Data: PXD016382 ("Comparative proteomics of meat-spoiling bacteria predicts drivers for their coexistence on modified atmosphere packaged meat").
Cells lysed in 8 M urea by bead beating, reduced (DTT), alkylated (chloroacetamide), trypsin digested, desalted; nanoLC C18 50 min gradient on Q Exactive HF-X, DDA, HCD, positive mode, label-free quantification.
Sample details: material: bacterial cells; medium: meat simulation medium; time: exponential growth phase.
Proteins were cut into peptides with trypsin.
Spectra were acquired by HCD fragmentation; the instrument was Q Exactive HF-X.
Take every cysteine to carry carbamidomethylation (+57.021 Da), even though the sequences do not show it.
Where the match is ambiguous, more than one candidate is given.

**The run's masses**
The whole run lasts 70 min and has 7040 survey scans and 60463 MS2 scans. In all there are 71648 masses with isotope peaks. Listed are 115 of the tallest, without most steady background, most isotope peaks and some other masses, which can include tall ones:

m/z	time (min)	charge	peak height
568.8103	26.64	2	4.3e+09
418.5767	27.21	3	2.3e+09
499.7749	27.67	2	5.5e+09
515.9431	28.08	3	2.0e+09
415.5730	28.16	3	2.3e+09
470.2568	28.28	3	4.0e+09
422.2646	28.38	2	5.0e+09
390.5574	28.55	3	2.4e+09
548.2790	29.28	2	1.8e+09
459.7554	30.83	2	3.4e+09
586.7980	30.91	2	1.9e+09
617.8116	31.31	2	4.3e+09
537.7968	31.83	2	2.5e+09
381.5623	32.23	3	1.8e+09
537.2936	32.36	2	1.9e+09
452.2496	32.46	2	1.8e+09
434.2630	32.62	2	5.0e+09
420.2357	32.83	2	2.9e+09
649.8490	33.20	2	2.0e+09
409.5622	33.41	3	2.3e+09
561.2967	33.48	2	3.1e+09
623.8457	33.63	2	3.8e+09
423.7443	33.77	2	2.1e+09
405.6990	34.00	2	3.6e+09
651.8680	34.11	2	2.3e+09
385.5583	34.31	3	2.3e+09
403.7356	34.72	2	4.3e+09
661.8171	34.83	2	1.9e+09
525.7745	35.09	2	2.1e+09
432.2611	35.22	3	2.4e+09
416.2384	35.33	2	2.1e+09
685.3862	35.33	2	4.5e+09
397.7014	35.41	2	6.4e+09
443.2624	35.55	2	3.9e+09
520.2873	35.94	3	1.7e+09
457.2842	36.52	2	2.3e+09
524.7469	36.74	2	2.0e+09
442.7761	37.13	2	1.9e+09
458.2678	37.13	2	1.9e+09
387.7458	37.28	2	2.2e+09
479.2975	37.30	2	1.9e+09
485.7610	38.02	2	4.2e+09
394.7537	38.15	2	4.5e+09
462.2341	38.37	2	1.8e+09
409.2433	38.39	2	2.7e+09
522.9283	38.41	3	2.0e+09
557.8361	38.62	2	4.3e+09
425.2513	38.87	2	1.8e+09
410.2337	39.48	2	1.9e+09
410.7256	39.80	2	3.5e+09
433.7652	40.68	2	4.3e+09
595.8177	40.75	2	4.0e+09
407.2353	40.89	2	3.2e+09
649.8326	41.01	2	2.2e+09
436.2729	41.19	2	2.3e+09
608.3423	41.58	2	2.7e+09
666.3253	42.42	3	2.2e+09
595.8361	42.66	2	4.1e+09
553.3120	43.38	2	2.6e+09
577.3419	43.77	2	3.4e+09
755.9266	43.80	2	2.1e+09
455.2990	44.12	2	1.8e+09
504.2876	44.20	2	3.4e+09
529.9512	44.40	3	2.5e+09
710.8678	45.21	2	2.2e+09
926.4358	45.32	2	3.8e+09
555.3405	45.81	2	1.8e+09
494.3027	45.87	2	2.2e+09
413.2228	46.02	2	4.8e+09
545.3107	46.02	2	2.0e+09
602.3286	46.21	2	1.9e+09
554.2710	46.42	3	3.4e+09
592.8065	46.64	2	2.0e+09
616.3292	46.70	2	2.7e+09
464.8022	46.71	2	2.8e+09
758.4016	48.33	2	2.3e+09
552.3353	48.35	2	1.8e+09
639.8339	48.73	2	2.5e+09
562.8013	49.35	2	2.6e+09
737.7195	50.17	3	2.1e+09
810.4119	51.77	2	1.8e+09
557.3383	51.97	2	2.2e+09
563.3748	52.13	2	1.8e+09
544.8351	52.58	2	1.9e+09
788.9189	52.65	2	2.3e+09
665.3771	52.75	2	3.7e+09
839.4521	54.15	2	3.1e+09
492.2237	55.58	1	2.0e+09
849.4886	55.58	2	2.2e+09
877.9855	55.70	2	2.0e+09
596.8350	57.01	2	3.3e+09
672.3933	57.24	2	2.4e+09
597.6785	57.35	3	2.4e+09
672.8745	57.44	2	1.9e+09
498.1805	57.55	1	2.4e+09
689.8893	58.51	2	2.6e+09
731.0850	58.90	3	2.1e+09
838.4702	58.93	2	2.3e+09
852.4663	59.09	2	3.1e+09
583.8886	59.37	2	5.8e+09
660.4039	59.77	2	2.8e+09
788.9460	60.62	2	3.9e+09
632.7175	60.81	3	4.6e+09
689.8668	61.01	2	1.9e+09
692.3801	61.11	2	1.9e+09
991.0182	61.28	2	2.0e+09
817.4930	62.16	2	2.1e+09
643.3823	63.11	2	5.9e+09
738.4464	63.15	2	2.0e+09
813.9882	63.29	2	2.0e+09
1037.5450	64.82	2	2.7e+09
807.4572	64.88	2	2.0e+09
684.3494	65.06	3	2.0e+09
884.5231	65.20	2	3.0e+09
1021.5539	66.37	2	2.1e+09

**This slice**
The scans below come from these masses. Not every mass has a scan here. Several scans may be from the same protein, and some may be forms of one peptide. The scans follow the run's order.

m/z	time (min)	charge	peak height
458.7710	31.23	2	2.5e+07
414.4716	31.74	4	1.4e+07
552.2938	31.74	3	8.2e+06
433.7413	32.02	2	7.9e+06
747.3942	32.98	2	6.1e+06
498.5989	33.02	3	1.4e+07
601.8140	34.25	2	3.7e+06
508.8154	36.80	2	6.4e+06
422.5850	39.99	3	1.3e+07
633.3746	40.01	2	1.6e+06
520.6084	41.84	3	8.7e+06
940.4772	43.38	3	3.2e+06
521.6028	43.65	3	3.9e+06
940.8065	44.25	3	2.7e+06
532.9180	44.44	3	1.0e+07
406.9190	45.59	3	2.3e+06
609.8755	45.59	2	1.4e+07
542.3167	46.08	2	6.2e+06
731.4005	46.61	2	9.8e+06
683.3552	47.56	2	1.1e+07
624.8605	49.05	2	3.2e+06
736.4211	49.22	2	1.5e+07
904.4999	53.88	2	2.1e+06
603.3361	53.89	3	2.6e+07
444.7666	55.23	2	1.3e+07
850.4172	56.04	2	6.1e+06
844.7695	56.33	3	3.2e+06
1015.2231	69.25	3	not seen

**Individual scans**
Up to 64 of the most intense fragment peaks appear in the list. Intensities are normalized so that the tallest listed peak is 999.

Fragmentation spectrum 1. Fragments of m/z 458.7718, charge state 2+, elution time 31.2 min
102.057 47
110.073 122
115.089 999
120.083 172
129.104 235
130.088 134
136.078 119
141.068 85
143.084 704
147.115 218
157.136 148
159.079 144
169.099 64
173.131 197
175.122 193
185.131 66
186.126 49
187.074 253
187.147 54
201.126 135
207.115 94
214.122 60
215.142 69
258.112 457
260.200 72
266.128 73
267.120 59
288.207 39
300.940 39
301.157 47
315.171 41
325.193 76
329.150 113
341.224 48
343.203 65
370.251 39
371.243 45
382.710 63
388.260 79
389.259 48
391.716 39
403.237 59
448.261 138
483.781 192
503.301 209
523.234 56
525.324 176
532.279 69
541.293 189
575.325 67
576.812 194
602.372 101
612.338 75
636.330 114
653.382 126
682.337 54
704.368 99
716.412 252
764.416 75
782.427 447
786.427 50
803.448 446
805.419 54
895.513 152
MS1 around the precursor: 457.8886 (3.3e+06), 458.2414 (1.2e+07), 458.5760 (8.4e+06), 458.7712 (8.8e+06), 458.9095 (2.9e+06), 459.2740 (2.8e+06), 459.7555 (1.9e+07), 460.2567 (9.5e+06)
Explained peaks: 175.12: y1; 288.21: y2; 389.26: y3; 503.30: y4; 602.37: y5; 716.41: y6; 803.45: y7; 201.13: b2; 315.17: b3; 371.24: y3-H2O; 786.43: y7-NH3; 173.13: a2
Best candidate: ISNVNTLR
Chance of being right: 0.99

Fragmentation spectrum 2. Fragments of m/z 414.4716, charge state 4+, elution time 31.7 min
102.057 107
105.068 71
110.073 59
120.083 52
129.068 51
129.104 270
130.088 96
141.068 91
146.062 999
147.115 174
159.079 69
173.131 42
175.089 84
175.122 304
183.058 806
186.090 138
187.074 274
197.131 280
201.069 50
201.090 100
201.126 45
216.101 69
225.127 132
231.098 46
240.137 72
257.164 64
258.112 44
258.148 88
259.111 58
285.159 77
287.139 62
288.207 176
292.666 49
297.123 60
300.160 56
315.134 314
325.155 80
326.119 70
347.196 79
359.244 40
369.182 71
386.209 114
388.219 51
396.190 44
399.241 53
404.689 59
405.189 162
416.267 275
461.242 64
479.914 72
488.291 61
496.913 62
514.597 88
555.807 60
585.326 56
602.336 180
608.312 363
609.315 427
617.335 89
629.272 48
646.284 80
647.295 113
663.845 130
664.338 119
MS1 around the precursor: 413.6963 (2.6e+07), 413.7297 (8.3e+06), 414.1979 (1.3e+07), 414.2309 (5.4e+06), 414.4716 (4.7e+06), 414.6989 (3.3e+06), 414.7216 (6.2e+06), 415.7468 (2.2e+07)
Explained peaks: 175.12: y1; 288.21: y2; 359.24: y3; 488.29: y4; 617.34: y5; 555.81: y9^2+; 663.85: y11^2+; 514.60: y13^3+; 201.13: b2; 173.13: a2; 102.06: imm E; 110.07: imm H
Best candidate: LSQTDHEKVEEALR
Chance of being right: 0.90

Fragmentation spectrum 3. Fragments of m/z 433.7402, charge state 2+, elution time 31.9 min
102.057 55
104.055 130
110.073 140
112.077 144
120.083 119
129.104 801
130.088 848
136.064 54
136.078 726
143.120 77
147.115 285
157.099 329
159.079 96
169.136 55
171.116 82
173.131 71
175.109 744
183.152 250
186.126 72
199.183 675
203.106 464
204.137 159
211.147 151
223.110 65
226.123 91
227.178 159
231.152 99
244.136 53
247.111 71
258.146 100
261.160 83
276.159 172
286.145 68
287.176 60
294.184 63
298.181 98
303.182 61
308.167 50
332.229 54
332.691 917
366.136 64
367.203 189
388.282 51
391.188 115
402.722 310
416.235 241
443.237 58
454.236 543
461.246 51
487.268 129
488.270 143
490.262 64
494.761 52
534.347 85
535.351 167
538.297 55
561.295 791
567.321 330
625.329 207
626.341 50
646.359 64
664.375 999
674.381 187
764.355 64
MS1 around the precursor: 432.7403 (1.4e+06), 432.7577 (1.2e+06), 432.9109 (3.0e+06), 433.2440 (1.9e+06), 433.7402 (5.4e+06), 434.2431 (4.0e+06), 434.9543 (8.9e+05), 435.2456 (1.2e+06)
Explained peaks: 147.12: y1; 204.14: y2; 367.20: y3; 454.24: y4; 567.32: y5; 664.38: y6; 332.69: y6^2+; 203.11: b2; 129.10: y1-H2O; 130.09: y1-NH3; 186.13: y2-H2O; 646.36: y6-H2O; 175.11: a2; 183.15: int(PL-CO); 211.15: int(PL); 298.18: int(PLS); 461.25: int(PLSY); 136.08: imm Y
Best candidate: TTPLSYGK
Chance of being right: 0.99

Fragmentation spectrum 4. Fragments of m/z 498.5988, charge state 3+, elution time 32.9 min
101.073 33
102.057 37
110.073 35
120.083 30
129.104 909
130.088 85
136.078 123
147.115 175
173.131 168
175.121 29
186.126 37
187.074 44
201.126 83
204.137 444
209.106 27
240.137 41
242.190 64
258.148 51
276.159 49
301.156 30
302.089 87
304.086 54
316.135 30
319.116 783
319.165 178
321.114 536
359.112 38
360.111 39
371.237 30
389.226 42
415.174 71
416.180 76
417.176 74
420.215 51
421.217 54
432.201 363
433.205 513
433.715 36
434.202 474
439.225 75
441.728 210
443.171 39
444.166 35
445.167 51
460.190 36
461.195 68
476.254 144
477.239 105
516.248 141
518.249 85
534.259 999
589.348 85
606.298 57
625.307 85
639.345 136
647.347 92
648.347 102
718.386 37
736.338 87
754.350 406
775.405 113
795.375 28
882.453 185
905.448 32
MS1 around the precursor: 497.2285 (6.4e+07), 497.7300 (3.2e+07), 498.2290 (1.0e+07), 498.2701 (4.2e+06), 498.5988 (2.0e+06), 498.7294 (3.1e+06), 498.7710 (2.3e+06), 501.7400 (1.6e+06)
Explained peaks: 147.12: y1; 476.25: y5; 718.39: y7; 775.41: y8; 606.30: b5; 905.45: b8; 129.10: y1-H2O; 130.09: y1-NH3; 258.15: y2-NH3; 101.07: imm Q; 102.06: imm E; 136.08: imm Y
Best candidate: YKDAQIGELSGGQK
Chance of being right: 0.90

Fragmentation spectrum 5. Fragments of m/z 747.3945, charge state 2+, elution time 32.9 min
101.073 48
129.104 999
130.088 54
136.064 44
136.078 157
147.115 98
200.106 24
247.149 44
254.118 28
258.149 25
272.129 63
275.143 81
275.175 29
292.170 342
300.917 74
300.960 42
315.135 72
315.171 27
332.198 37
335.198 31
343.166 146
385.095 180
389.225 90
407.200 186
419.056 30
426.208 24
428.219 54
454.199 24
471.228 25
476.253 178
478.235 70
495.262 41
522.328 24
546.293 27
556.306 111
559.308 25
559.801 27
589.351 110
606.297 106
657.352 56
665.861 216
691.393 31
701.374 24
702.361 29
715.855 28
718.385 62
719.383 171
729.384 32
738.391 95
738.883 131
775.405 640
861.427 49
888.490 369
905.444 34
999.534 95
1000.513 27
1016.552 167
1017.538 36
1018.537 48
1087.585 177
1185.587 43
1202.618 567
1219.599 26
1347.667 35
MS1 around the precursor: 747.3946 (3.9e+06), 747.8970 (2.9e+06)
Same neutral mass as scan 4, in a different charge state and at about the same time. Shared peaks include scan 4's b5, b8, y1, y5, y7 and y8.
Explained peaks: 147.12: y1; 275.18: y2; 332.20: y3; 476.25: y5; 718.39: y7; 775.41: y8; 888.49: y9; 1016.55: y10; 1087.59: y11; 1202.62: y12; 665.86: y13^2+; 292.17: b2; 407.20: b3; 478.24: b4; 606.30: b5; 719.38: b6; 905.44: b8; 1018.54: b9; 1347.67: b13; 129.10: y1-H2O; 130.09: y1-NH3; 258.15: y2-NH3; 315.17: y3-NH3; 1185.59: y12-NH3; 657.35: y13-NH3^2+; 275.14: b2-NH3; 701.37: b6-H2O; 702.36: b6-NH3; 738.39: parent-H2O^2+; 738.88: parent-NH3^2+; 200.11: int(AQ); 315.14: int(DAQ); 428.22: int(DAQI); 101.07: imm Q; 136.08: imm Y
Best candidate: YKDAQIGELSGGQK
Chance of being right: 0.99

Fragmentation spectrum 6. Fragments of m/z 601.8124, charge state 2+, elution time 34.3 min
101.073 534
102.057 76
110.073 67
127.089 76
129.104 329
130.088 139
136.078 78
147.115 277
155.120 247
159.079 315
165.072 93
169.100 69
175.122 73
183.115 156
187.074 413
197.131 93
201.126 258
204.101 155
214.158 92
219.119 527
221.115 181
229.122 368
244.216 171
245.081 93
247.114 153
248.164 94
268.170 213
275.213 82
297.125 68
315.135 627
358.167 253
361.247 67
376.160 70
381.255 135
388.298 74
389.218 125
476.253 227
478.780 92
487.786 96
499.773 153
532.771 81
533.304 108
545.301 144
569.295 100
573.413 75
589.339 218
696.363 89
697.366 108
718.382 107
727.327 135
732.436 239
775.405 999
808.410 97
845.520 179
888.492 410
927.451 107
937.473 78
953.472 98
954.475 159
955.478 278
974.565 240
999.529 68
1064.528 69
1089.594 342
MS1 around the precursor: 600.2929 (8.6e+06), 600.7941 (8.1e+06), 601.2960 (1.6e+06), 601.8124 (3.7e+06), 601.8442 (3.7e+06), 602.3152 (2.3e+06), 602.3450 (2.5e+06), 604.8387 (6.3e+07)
Against scan 5, the neutral mass is about 291.16 Da lighter. Recurring here: that scan's y1, y5, y7, y8 and y9. Moved by the same mass: that scan's b4 to 187.07 (b2 here), b5 to 315.14 (b3 here).
Explained peaks: 147.12: y1; 389.22: y4; 476.25: y5; 589.34: y6; 718.38: y7; 775.41: y8; 888.49: y9; 187.07: b2; 315.14: b3; 129.10: y1-H2O; 130.09: y1-NH3; 999.53: y10-NH3; 499.77: y10-H2O^2+; 297.13: b3-H2O; 159.08: a2; 101.07: imm Q; 102.06: imm E
Best candidate: DAQIGELSGGQK
Chance of being right: 0.99
Probably co-isolated: IDELNTELKK/2 at m/z 601.84, with 229.12: b2; 275.21: y2; 358.17: b3; 388.30: y3; 732.44: y6; 845.52: y7; 974.57: y8; 1089.59: y9

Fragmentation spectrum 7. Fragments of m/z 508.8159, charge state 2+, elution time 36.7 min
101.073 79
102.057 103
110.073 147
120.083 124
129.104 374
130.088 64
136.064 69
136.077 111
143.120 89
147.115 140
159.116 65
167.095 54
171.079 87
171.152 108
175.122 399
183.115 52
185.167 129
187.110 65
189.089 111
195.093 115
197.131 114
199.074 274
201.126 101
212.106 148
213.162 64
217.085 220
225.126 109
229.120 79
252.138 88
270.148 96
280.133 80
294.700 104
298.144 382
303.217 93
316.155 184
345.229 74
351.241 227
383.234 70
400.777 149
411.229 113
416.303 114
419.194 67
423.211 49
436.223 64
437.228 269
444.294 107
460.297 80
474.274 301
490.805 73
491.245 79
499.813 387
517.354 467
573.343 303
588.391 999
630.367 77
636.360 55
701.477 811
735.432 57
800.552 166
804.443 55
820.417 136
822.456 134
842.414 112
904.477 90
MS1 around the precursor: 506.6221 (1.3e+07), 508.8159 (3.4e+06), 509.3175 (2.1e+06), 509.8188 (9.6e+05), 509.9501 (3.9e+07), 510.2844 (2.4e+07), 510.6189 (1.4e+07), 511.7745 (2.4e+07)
Explained peaks: 175.12: y1; 303.22: y2; 416.30: y3; 517.35: y4; 588.39: y5; 294.70: y5^2+; 701.48: y6; 351.24: y6^2+; 800.55: y7; 400.78: y7^2+; 444.29: y8^2+; 217.09: b2; 316.16: b3; 199.07: b2-H2O; 298.14: b3-H2O; 411.23: b4-H2O; 102.06: a1; 189.09: a2; 499.81: parent-H2O^2+; 159.12: int(SV-CO); 185.17: int(VL-CO); 187.11: int(SV); 213.16: int(VL)
Best candidate: ESVLATIKR
Chance of being right: 0.99

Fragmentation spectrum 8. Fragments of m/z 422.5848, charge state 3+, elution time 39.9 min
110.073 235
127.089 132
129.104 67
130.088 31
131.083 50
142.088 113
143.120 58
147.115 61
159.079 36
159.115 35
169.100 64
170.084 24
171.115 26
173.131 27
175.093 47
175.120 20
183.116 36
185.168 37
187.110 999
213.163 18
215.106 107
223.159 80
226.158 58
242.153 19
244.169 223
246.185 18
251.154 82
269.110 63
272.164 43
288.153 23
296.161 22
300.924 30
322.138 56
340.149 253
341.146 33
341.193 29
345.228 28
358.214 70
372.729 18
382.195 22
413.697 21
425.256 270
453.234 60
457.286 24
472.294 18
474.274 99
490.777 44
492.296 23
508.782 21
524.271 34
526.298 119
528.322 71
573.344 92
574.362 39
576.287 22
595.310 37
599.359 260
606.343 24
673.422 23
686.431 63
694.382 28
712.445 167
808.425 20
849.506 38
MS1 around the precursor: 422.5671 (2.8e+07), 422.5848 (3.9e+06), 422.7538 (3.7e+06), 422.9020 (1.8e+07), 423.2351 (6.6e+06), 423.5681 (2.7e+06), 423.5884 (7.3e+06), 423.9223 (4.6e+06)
Explained peaks: 147.12: y1; 246.19: y2; 244.17: y4^2+; 574.36: y5; 129.10: y1-H2O; 130.09: y1-NH3; 576.29: b5-NH3; 288.15: b5-H2O^2+; 110.07: imm H
Best candidate: QVLHDVSLQVK
Chance of being right: 0.90
Probably co-isolated: DVAMHIAAVNPK/3 at m/z 422.57, with 215.11: b2; 358.21: y3; 457.29: y4; 528.32: y5; 599.36: y6; 712.45: y7; 849.51: y8

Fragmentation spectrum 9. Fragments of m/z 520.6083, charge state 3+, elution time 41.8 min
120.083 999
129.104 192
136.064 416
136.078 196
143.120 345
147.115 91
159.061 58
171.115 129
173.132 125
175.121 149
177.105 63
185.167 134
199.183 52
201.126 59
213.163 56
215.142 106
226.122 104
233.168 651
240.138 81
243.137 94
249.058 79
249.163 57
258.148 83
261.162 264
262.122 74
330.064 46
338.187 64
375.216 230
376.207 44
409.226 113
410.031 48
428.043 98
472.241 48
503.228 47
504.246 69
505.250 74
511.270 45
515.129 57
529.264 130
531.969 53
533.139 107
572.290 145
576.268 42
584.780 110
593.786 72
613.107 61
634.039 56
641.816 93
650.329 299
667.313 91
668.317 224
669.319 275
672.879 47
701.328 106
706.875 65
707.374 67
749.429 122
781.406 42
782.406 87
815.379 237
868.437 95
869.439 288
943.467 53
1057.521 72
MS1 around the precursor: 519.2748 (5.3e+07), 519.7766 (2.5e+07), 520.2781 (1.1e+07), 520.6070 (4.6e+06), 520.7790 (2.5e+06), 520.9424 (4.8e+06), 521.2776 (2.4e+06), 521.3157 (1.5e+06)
Explained peaks: 175.12: y1; 338.19: y2; 409.23: y3; 572.29: y4; 701.33: y5; 815.38: y6; 943.47: y7; 472.24: y7^2+; 1057.52: y8; 529.26: y8^2+; 593.79: y9^2+; 650.33: y10^2+; 706.88: y11^2+; 261.16: b2; 584.78: y9-H2O^2+; 641.82: y10-NH3^2+; 233.17: a2; 215.14: int(LE-CO); 243.14: int(LE); 120.08: imm F; 136.08: imm Y; 707.37: y11^2+ M+1
Best candidate: FLLENKNEYAYR
Chance of being right: 0.99

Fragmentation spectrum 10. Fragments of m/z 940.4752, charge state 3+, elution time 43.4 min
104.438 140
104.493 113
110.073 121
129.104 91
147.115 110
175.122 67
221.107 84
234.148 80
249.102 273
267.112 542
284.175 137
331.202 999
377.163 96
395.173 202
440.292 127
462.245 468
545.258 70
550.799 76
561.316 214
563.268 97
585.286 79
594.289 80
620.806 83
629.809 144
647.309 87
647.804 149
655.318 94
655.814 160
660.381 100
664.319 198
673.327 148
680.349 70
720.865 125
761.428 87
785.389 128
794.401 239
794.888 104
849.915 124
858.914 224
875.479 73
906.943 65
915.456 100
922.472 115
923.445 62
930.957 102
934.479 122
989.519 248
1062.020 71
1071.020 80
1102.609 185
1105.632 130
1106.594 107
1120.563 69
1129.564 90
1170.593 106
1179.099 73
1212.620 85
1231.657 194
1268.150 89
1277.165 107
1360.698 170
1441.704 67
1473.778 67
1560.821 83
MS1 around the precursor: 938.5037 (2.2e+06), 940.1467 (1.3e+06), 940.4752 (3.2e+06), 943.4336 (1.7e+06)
Explained peaks: 147.12: y1; 234.15: y2; 331.20: y3; 462.25: y4; 561.32: y5; 660.38: y6; 761.43: y7; 875.48: y8; 989.52: y9; 1102.61: y10; 1231.66: y11; 1360.70: y12; 1473.78: y13; 1560.82: y14; 1212.62: y23^2+; 267.11: b2; 395.17: b3; 680.35: b6; 594.29: b11^2+; 629.81: b12^2+; 673.33: b13^2+; 858.91: b16^2+; 915.46: b17^2+; 1129.56: b21^2+; 1179.10: b22^2+; 129.10: y1-H2O; 1268.15: y24-NH3^2+; 249.10: b2-H2O; 377.16: b3-H2O; 563.27: b5-H2O; 585.29: b11-H2O^2+; 620.81: b12-H2O^2+; 664.32: b13-H2O^2+; 1441.70: b14-NH3; 720.87: b14-H2O^2+; 785.39: b15-H2O^2+; 849.92: b16-H2O^2+; 906.94: b17-NH3^2+; 1071.02: b20-H2O^2+; 1120.56: b21-H2O^2+; 1170.59: b22-NH3^2+; 934.48: parent-NH3^3+; 110.07: imm H
Best candidate: EHQSVVQHANGASLEEINNTVVMPSK via the M+1 peak
Chance of being right: 0.99

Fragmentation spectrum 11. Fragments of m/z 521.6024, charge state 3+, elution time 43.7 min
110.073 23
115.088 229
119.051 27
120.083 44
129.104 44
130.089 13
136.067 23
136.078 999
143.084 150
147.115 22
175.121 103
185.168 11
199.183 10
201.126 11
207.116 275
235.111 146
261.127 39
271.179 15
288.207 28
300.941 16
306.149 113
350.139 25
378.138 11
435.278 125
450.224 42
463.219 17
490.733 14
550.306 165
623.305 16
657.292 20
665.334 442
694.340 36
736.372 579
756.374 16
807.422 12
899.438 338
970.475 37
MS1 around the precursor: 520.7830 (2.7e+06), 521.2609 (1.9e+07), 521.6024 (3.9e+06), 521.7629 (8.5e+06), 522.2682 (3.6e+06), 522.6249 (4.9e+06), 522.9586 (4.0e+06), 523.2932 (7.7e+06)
Explained peaks: 147.12: y1; 463.22: y5; 657.29: y7; 756.37: y8; 623.31: b5; 694.34: b6; 807.42: b7; 129.10: y1-H2O; 130.09: y1-NH3; 110.07: imm H
Best candidate: HGEWLAIVGHN[+0.9840]GSGK
Chance of being right: 0.85
Alternative assignments: anything else, probability 0.15

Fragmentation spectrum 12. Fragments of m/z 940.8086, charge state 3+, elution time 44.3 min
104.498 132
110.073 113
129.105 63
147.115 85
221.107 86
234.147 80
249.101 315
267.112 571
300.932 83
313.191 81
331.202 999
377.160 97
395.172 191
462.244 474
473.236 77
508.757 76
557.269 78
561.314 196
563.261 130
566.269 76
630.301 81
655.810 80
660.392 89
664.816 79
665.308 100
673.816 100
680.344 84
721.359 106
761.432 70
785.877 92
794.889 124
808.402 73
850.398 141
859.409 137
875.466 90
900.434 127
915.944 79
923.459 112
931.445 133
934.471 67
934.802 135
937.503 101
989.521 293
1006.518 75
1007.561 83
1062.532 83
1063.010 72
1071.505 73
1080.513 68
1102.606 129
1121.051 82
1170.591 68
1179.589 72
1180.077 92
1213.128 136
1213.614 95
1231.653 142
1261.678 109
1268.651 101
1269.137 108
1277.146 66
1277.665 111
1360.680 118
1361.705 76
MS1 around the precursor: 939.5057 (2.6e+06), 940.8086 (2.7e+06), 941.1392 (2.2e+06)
Explained peaks: 147.12: y1; 234.15: y2; 331.20: y3; 462.24: y4; 561.31: y5; 761.43: y7; 989.52: y9; 1102.61: y10; 1231.65: y11; 1213.13: y23^2+; 1277.15: y24^2+; 267.11: b2; 395.17: b3; 680.34: b6; 808.40: b7; 473.24: b8^2+; 508.76: b9^2+; 566.27: b10^2+; 630.30: b12^2+; 673.82: b13^2+; 859.41: b16^2+; 915.94: b17^2+; 1080.51: b20^2+; 1179.59: b22^2+; 129.11: y1-H2O; 313.19: y3-H2O; 249.10: b2-H2O; 377.16: b3-H2O; 563.26: b5-H2O; 557.27: b10-H2O^2+; 664.82: b13-H2O^2+; 665.31: b13-NH3^2+; 721.36: b14-H2O^2+; 785.88: b15-H2O^2+; 850.40: b16-H2O^2+; 1071.51: b20-H2O^2+; 1121.05: b21-H2O^2+; 934.47: parent-H2O^3+; 934.80: parent-NH3^3+; 110.07: imm H
Best candidate: EHQSVVQHAN[+0.9840]GASLEEINNTVVMPSK via the M+1 peak
Chance of being right: 0.90

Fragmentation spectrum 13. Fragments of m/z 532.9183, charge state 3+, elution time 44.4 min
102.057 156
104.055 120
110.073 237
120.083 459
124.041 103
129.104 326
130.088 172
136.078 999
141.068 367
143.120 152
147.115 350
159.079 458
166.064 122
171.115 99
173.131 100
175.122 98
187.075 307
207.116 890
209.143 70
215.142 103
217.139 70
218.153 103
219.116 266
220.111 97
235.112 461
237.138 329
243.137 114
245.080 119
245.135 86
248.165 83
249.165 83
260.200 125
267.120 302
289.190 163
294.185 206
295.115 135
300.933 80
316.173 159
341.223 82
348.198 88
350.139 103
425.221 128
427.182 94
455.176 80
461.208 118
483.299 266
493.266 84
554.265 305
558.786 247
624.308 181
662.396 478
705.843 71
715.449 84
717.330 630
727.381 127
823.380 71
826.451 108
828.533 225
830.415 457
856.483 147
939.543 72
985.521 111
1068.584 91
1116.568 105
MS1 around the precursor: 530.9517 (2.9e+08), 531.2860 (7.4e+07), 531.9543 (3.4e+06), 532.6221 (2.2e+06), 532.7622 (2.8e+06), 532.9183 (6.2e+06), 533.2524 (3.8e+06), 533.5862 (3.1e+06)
Explained peaks: 147.12: y1; 294.19: y2; 662.40: y6; 856.48: y8; 985.52: y9; 493.27: y9^2+; 1116.57: y10; 558.79: y10^2+; 624.31: y11^2+; 705.84: y12^2+; 187.08: b2; 350.14: b3; 129.10: y1-H2O; 130.09: y1-NH3; 159.08: a2; 455.18: int(MEGH); 102.06: imm E; 104.06: imm M; 110.07: imm H; 120.08: imm F; 136.08: imm Y
Best candidate: GEYMMEGHPSAIFK
Chance of being right: 0.99

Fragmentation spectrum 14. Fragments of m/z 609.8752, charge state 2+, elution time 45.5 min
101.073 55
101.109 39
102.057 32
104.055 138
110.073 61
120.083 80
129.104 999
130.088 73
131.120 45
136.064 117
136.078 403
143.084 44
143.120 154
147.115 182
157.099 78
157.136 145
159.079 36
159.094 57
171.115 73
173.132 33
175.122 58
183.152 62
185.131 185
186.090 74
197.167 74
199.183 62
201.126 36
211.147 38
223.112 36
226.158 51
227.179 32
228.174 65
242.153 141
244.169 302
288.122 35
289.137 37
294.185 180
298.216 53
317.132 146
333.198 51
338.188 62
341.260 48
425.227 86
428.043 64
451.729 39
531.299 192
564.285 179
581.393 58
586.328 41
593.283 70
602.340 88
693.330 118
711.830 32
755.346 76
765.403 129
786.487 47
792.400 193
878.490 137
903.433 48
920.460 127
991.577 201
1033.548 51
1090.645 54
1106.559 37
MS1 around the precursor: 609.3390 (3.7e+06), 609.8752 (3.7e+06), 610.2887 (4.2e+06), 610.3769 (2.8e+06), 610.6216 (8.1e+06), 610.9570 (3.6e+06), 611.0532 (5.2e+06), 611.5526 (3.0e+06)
Explained peaks: 147.12: y1; 333.20: y2; 531.30: y4; 602.34: y5; 765.40: y6; 878.49: y7; 991.58: y8; 1090.65: y9; 228.17: b2; 341.26: b3; 129.10: y1-H2O; 130.09: y1-NH3; 211.15: b2-NH3; 101.11: a1; 136.08: imm Y; 159.09: imm W
Best candidate: KVILYAPTWK
Chance of being right: 0.99

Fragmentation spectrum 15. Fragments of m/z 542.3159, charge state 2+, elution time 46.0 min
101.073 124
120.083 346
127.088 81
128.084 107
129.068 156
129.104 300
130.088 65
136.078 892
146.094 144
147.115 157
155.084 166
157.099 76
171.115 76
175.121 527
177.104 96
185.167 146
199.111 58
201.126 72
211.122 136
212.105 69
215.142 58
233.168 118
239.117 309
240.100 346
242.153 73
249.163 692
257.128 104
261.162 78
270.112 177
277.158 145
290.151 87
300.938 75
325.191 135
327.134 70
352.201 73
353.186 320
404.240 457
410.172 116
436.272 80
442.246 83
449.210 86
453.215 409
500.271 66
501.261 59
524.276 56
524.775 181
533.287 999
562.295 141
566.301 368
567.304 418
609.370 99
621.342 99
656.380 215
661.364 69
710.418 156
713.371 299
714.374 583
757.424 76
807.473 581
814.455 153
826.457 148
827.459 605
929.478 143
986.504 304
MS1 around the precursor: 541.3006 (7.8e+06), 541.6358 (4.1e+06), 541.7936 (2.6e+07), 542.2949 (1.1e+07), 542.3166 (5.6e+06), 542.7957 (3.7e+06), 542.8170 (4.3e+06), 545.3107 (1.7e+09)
Explained peaks: 147.12: y1; 609.37: y5; 710.42: y6; 807.47: y7; 404.24: y7^2+; 277.16: b2; 562.30: b5; 129.10: y1-H2O; 130.09: y1-NH3; 249.16: a2; 449.21: int(YPTS); 661.36: int(PTSYLV); 136.08: imm Y
Best candidate: IYPTSYLVK
Chance of being right: 0.99

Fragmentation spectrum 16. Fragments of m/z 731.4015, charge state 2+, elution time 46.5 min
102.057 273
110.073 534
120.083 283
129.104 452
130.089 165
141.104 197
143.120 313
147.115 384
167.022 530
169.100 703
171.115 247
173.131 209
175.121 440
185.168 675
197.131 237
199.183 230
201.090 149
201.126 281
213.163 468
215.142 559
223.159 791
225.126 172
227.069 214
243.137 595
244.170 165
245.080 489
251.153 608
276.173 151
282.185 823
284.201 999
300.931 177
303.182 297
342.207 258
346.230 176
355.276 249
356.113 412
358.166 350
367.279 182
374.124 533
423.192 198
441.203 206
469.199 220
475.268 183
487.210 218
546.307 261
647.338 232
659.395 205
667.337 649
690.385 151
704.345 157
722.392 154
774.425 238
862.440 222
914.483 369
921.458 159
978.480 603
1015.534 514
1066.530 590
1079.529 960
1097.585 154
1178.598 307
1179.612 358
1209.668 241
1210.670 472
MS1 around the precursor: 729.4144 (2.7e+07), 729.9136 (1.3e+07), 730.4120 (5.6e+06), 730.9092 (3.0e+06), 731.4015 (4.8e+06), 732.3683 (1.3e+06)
Explained peaks: 175.12: y1; 276.17: y2; 475.27: y4; 546.31: y5; 659.40: y6; 774.43: y7; 921.46: y8; 978.48: y9; 1079.53: y10; 1178.60: y11; 171.12: b2; 284.20: b3; 914.48: y9-CH4SO; 1015.53: y10-CH4SO; 1097.59: b11-H2O; 143.12: a2; 722.39: parent-H2O^2+
Best candidate: LGIVTGM[+15.9949]DLAQATR
Chance of being right: 0.99

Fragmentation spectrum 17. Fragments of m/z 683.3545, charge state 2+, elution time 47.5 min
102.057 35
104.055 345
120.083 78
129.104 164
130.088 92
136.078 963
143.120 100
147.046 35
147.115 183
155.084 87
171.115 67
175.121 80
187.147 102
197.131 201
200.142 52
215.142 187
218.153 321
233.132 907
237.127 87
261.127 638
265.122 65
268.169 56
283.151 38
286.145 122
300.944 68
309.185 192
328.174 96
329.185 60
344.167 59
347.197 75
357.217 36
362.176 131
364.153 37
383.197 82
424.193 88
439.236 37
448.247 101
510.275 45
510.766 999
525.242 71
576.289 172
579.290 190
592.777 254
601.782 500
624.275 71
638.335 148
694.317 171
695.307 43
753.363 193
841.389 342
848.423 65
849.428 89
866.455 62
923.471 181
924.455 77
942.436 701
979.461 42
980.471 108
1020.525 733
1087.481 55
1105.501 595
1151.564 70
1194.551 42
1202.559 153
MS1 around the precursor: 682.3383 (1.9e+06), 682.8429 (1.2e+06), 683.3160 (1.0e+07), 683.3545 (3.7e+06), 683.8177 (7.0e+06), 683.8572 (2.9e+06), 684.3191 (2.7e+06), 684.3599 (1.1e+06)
Explained peaks: 175.12: y1; 439.24: y3; 510.28: y4; 638.34: y5; 753.36: y6; 866.46: y7; 923.47: y8; 1020.53: y9; 510.77: y9^2+; 1151.56: y10; 576.29: y10^2+; 215.14: b2; 849.43: y7-NH3; 197.13: b2-H2O; 328.17: b3-H2O; 187.15: a2; 268.17: int(PGI); 286.15: int(GID); 383.20: int(PGID); 104.06: imm M; 136.08: imm Y
Best candidate: LTMPGIDQATYR
Chance of being right: 0.99
Probably co-isolated: YPYTFDMTEAK/2 at m/z 683.32, with 147.12: y1; 218.15: y2; 261.13: b2; 347.20: y3; 424.19: b3; 448.25: y4; 525.24: b4; 579.29: y5; 694.32: y6; 841.39: y7; 942.44: y8; 1105.50: y9; 1202.56: y10

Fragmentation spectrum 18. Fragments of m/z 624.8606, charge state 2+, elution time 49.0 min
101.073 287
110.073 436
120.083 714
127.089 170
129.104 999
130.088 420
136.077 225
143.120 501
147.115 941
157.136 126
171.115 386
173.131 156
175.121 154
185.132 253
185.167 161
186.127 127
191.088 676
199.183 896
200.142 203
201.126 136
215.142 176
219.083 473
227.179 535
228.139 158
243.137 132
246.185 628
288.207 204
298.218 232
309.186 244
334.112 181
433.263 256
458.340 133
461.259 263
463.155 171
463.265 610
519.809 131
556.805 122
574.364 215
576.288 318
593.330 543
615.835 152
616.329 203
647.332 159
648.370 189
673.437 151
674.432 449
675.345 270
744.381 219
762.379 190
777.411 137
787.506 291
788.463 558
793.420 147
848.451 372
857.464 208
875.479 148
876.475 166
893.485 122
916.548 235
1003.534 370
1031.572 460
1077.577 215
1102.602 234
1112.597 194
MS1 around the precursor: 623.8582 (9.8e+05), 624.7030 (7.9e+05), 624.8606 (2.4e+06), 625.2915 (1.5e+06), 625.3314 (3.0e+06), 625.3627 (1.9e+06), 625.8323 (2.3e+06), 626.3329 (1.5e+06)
Against scan 8, the neutral mass is about 17.03 Da lighter. The peaks in common include scan 8's y1, y2 and y5.
Explained peaks: 147.12: y1; 246.19: y2; 574.36: y5; 673.44: y6; 788.46: y7; 463.27: y8^2+; 519.81: y9^2+; 461.26: b4; 576.29: b5; 762.38: b7; 875.48: b8; 1003.53: b9; 1102.60: b10; 129.10: y1-H2O; 130.09: y1-NH3; 744.38: b7-H2O; 857.46: b8-H2O; 433.26: a4; 101.07: imm Q; 110.07: imm H; 876.48: b8 M+1
Best candidate: [-17.0265]-QVLHDVSLQVK
Chance of being right: 0.99
Probably co-isolated: M[+15.9949]ADELSELVVK/2 at m/z 625.33, with 219.08: b2; 334.11: b3; 458.34: y4; 463.16: b4; 787.51: y7; 916.55: y8; 1031.57: y9

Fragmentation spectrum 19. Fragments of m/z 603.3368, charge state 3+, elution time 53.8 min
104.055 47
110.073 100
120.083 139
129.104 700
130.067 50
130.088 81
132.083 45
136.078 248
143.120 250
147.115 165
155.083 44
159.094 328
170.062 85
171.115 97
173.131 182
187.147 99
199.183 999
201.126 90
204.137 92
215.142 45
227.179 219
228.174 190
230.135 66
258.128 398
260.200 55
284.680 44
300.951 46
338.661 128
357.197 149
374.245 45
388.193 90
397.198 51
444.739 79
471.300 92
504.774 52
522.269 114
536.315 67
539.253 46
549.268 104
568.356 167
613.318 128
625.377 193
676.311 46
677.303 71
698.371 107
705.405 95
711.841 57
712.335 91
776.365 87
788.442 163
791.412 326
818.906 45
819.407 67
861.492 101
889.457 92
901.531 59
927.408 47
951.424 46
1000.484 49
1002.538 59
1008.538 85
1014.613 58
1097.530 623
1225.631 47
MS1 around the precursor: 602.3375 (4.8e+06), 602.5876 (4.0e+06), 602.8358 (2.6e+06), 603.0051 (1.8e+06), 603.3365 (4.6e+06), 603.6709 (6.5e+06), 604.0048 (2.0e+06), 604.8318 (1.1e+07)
Explained peaks: 147.12: y1; 260.20: y2; 204.14: y3^2+; 536.32: y4; 1000.48: y8; 1097.53: y9; 549.27: y9^2+; 1225.63: y10; 613.32: y10^2+; 698.37: y12^2+; 791.41: y13^2+; 227.18: b2; 129.10: y1-H2O; 130.09: y1-NH3; 199.18: a2; 143.12: int(AV-CO); 155.08: int(PG); 171.12: int(AV); 228.17: int(VK); 258.13: int(WA); 357.20: int(WAV); 120.08: imm F; 136.08: imm Y; 159.09: imm W
Best candidate: LIWAVKPGYEDEFIK
Chance of being right: 0.99

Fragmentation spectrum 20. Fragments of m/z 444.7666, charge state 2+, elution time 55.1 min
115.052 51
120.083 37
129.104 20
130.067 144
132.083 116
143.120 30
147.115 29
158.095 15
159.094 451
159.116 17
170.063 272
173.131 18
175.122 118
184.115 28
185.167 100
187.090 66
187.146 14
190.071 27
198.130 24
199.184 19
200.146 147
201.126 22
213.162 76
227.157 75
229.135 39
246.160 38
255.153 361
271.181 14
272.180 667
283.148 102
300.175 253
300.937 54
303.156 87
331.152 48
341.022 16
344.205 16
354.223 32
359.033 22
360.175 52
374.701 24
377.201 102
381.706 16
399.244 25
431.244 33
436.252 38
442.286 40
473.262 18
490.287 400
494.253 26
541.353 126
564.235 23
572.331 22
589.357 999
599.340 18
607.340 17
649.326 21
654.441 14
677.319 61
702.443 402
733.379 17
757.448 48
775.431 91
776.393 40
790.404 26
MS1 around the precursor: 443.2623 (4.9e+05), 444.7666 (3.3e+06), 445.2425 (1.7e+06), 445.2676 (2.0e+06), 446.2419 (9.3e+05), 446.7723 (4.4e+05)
Explained peaks: 175.12: y1; 246.16: y2; 377.20: y3; 490.29: y4; 589.36: y5; 702.44: y6; 300.18: b2; 399.24: b3; 158.10: y1-NH3; 229.14: y2-NH3; 360.18: y3-NH3; 473.26: y4-NH3; 572.33: y5-NH3; 272.18: a2; 436.25: parent-NH3^2+; 185.17: int(LV-CO); 213.16: int(LV); 344.21: int(VLM); 159.09: imm W
Best candidate: WLVLMAR
Chance of being right: 0.99

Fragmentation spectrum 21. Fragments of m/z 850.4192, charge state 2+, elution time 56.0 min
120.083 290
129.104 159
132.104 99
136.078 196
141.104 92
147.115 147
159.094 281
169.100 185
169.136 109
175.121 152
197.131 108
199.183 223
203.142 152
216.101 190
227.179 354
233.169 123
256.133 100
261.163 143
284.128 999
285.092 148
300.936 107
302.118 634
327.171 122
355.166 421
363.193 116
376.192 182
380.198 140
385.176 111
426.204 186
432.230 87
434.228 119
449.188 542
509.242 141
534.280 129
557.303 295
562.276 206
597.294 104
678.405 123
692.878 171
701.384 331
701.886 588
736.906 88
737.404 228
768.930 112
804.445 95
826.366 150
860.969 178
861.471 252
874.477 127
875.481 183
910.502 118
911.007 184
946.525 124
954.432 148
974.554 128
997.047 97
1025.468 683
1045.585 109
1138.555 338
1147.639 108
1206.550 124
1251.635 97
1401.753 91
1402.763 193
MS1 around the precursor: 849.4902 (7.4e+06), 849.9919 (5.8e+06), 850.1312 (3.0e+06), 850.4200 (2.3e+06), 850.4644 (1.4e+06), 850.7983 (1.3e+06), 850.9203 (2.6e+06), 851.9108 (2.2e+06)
Explained peaks: 147.12: y1; 363.19: y3; 434.23: y4; 597.29: y5; 826.37: y7; 954.43: y8; 1025.47: y9; 1138.56: y10; 1251.64: y11; 302.12: b2; 449.19: b3; 562.28: b4; 129.10: y1-H2O; 534.28: a4; 376.19: int(DFL); 120.08: imm F; 136.08: imm Y; 159.09: imm W
Best candidate: WDFLIAQNDYASEK
Chance of being right: 0.90

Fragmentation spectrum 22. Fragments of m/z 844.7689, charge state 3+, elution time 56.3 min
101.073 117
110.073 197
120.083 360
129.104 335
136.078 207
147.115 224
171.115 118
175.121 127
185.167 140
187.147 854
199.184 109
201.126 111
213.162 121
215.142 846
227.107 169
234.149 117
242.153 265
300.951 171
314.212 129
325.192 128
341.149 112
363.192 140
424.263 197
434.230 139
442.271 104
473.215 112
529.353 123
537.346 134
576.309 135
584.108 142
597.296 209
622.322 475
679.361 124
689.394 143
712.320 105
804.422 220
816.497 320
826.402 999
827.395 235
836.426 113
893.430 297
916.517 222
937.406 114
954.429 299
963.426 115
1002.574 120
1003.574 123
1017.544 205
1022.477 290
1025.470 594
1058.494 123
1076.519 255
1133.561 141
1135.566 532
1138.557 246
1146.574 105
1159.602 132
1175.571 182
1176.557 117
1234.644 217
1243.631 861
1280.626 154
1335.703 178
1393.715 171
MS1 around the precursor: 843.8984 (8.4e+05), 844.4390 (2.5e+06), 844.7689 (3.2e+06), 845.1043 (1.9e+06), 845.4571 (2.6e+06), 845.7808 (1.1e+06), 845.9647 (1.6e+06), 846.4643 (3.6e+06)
Explained peaks: 147.12: y1; 363.19: y3; 434.23: y4; 597.30: y5; 712.32: y6; 954.43: y8; 1025.47: y9; 1138.56: y10; 215.14: b2; 314.21: b3; 1133.56: b10; 1280.63: b11; 1393.72: b12; 129.10: y1-H2O; 937.41: y8-NH3; 1076.52: b19-NH3^2+; 187.15: a2; 101.07: imm Q; 120.08: imm F; 136.08: imm Y
Best candidate: TLVSDTSKWDFLIAQNDYASEK via the M+1 peak
Chance of being right: 0.90

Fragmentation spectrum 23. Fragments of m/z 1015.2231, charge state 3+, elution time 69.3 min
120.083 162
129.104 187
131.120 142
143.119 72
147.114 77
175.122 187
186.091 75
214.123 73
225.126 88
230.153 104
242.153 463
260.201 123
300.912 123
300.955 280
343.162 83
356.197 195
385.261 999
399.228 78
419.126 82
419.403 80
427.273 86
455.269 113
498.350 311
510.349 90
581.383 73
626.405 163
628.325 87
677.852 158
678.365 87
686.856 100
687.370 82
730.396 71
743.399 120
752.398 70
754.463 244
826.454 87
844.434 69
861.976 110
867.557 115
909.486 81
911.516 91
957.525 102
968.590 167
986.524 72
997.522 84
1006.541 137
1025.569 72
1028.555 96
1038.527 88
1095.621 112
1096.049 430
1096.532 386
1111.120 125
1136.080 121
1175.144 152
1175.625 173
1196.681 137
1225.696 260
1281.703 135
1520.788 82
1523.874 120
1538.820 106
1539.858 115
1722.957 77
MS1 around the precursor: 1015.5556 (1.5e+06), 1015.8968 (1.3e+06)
Explained peaks: 175.12: y1; 385.26: y3; 498.35: y4; 626.41: y5; 754.46: y6; 867.56: y7; 968.59: y8; 1225.70: y10; 1523.87: y13; 743.40: b7; 844.43: b8; 957.53: b9; 1028.56: b10; 686.86: b13^2+; 909.49: b17^2+; 677.85: b13-H2O^2+; 1136.08: b21-H2O^2+; 120.08: imm F
Best candidate: TDTTKPVTIAENTFANLEQTLQQLPIR via the M+1 peak
Chance of being right: 0.98

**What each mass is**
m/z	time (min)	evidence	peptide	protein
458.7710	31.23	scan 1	ISNVNTLR	Uncharacterized protein (A0A1D2K0U4)
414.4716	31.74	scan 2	LSQTDHEKVEEALR	znuC
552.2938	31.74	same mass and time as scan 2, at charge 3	LSQTDHEKVEEALR	znuC
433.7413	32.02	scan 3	TTPLSYGK	Uncharacterized protein (A0A1D2K0U4)
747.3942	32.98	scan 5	YKDAQIGELSGGQK	znuC
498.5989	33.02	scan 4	YKDAQIGELSGGQK	znuC
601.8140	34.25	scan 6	DAQIGELSGGQK	znuC
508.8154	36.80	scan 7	ESVLATIKR	ecfA
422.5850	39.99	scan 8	QVLHDVSLQVK	ecfA
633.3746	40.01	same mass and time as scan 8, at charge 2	QVLHDVSLQVK	ecfA
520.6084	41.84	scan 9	FLLENKNEYAYR	CDP-glycerol glycerophosphotransferase family protein (A0A1D2KKA5)
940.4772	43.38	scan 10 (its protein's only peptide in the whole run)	EHQSVVQHANGASLEEINNTVVMPSK via the M+1 peak	mntH (rests on one peptide)
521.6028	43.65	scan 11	HGEWLAIVGHN[+0.9840]GSGK	ecfA
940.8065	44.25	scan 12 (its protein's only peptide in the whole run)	EHQSVVQHAN[+0.9840]GASLEEINNTVVMPSK via the M+1 peak	mntH (rests on one peptide)
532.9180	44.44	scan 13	GEYMMEGHPSAIFK	ecfA
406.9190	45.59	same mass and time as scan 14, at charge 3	KVILYAPTWK	CDP-glycerol glycerophosphotransferase family protein (A0A1D2KKA5)
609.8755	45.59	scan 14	KVILYAPTWK	CDP-glycerol glycerophosphotransferase family protein (A0A1D2KKA5)
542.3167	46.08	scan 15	IYPTSYLVK	DNA-binding response regulator (A0A1D2KXN5)
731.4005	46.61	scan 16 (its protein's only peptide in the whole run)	LGIVTGM[+15.9949]DLAQATR	mntH (rests on one peptide)
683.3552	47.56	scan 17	LTMPGIDQATYR	CDP-glycerol glycerophosphotransferase family protein (A0A1D2KKA5)
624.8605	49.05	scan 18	[-17.0265]-QVLHDVSLQVK	ecfA
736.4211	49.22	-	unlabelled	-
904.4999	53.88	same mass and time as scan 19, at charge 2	LIWAVKPGYEDEFIK	CDP-glycerol glycerophosphotransferase family protein (A0A1D2KKA5)
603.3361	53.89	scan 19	LIWAVKPGYEDEFIK	CDP-glycerol glycerophosphotransferase family protein (A0A1D2KKA5)
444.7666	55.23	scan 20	WLVLMAR	CDP-glycerol glycerophosphotransferase family protein (A0A1D2KKA5)
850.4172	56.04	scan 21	WDFLIAQNDYASEK	CDP-glycerol glycerophosphotransferase family protein (A0A1D2KKA5)
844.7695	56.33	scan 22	TLVSDTSKWDFLIAQNDYASEK via the M+1 peak	CDP-glycerol glycerophosphotransferase family protein (A0A1D2KKA5)
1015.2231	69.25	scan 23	TDTTKPVTIAENTFANLEQTLQQLPIR via the M+1 peak	Uncharacterized protein (A0A1D2K0U4)

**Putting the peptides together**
- Scans 1, 3 and 23: 3 peptides of Uncharacterized protein (BTBSAS_70009, A0A1D2K0U4). These scans cover residues 5-20 and 42-68 of its 134 residues.
- Scans 2, 4, 5 and 6: 3 peptides of Zn(II) transporter (ATP-binding protein) (znuC, A0A2X0PVK5). These scans cover residues 111-124 and 131-144 of its 236 residues.
- Scans 7, 8, 11, 13 and 18: 4 peptides of Energizing coupling factor of ABC influx transporter (ATP-binding protein) (ecfA, A0A1D2KUQ9). These scans cover residues 23-48, 179-187 and 218-231 of its 281 residues.
- Scans 9, 14, 17, 19, 20, 21 and 22: 7 peptides of CDP-glycerol glycerophosphotransferase family protein (CNY62_04720, A0A1D2KKA5). These scans cover residues 42-68, 81-87, 128-139, 141-162 and 207-216 of its 384 residues.
- Scans 10, 12 and 16: 2 peptides of Divalent metal cation transporter MntH (mntH, A0A1D2KA37). These scans cover residues 9-34 and 96-109 of its 452 residues.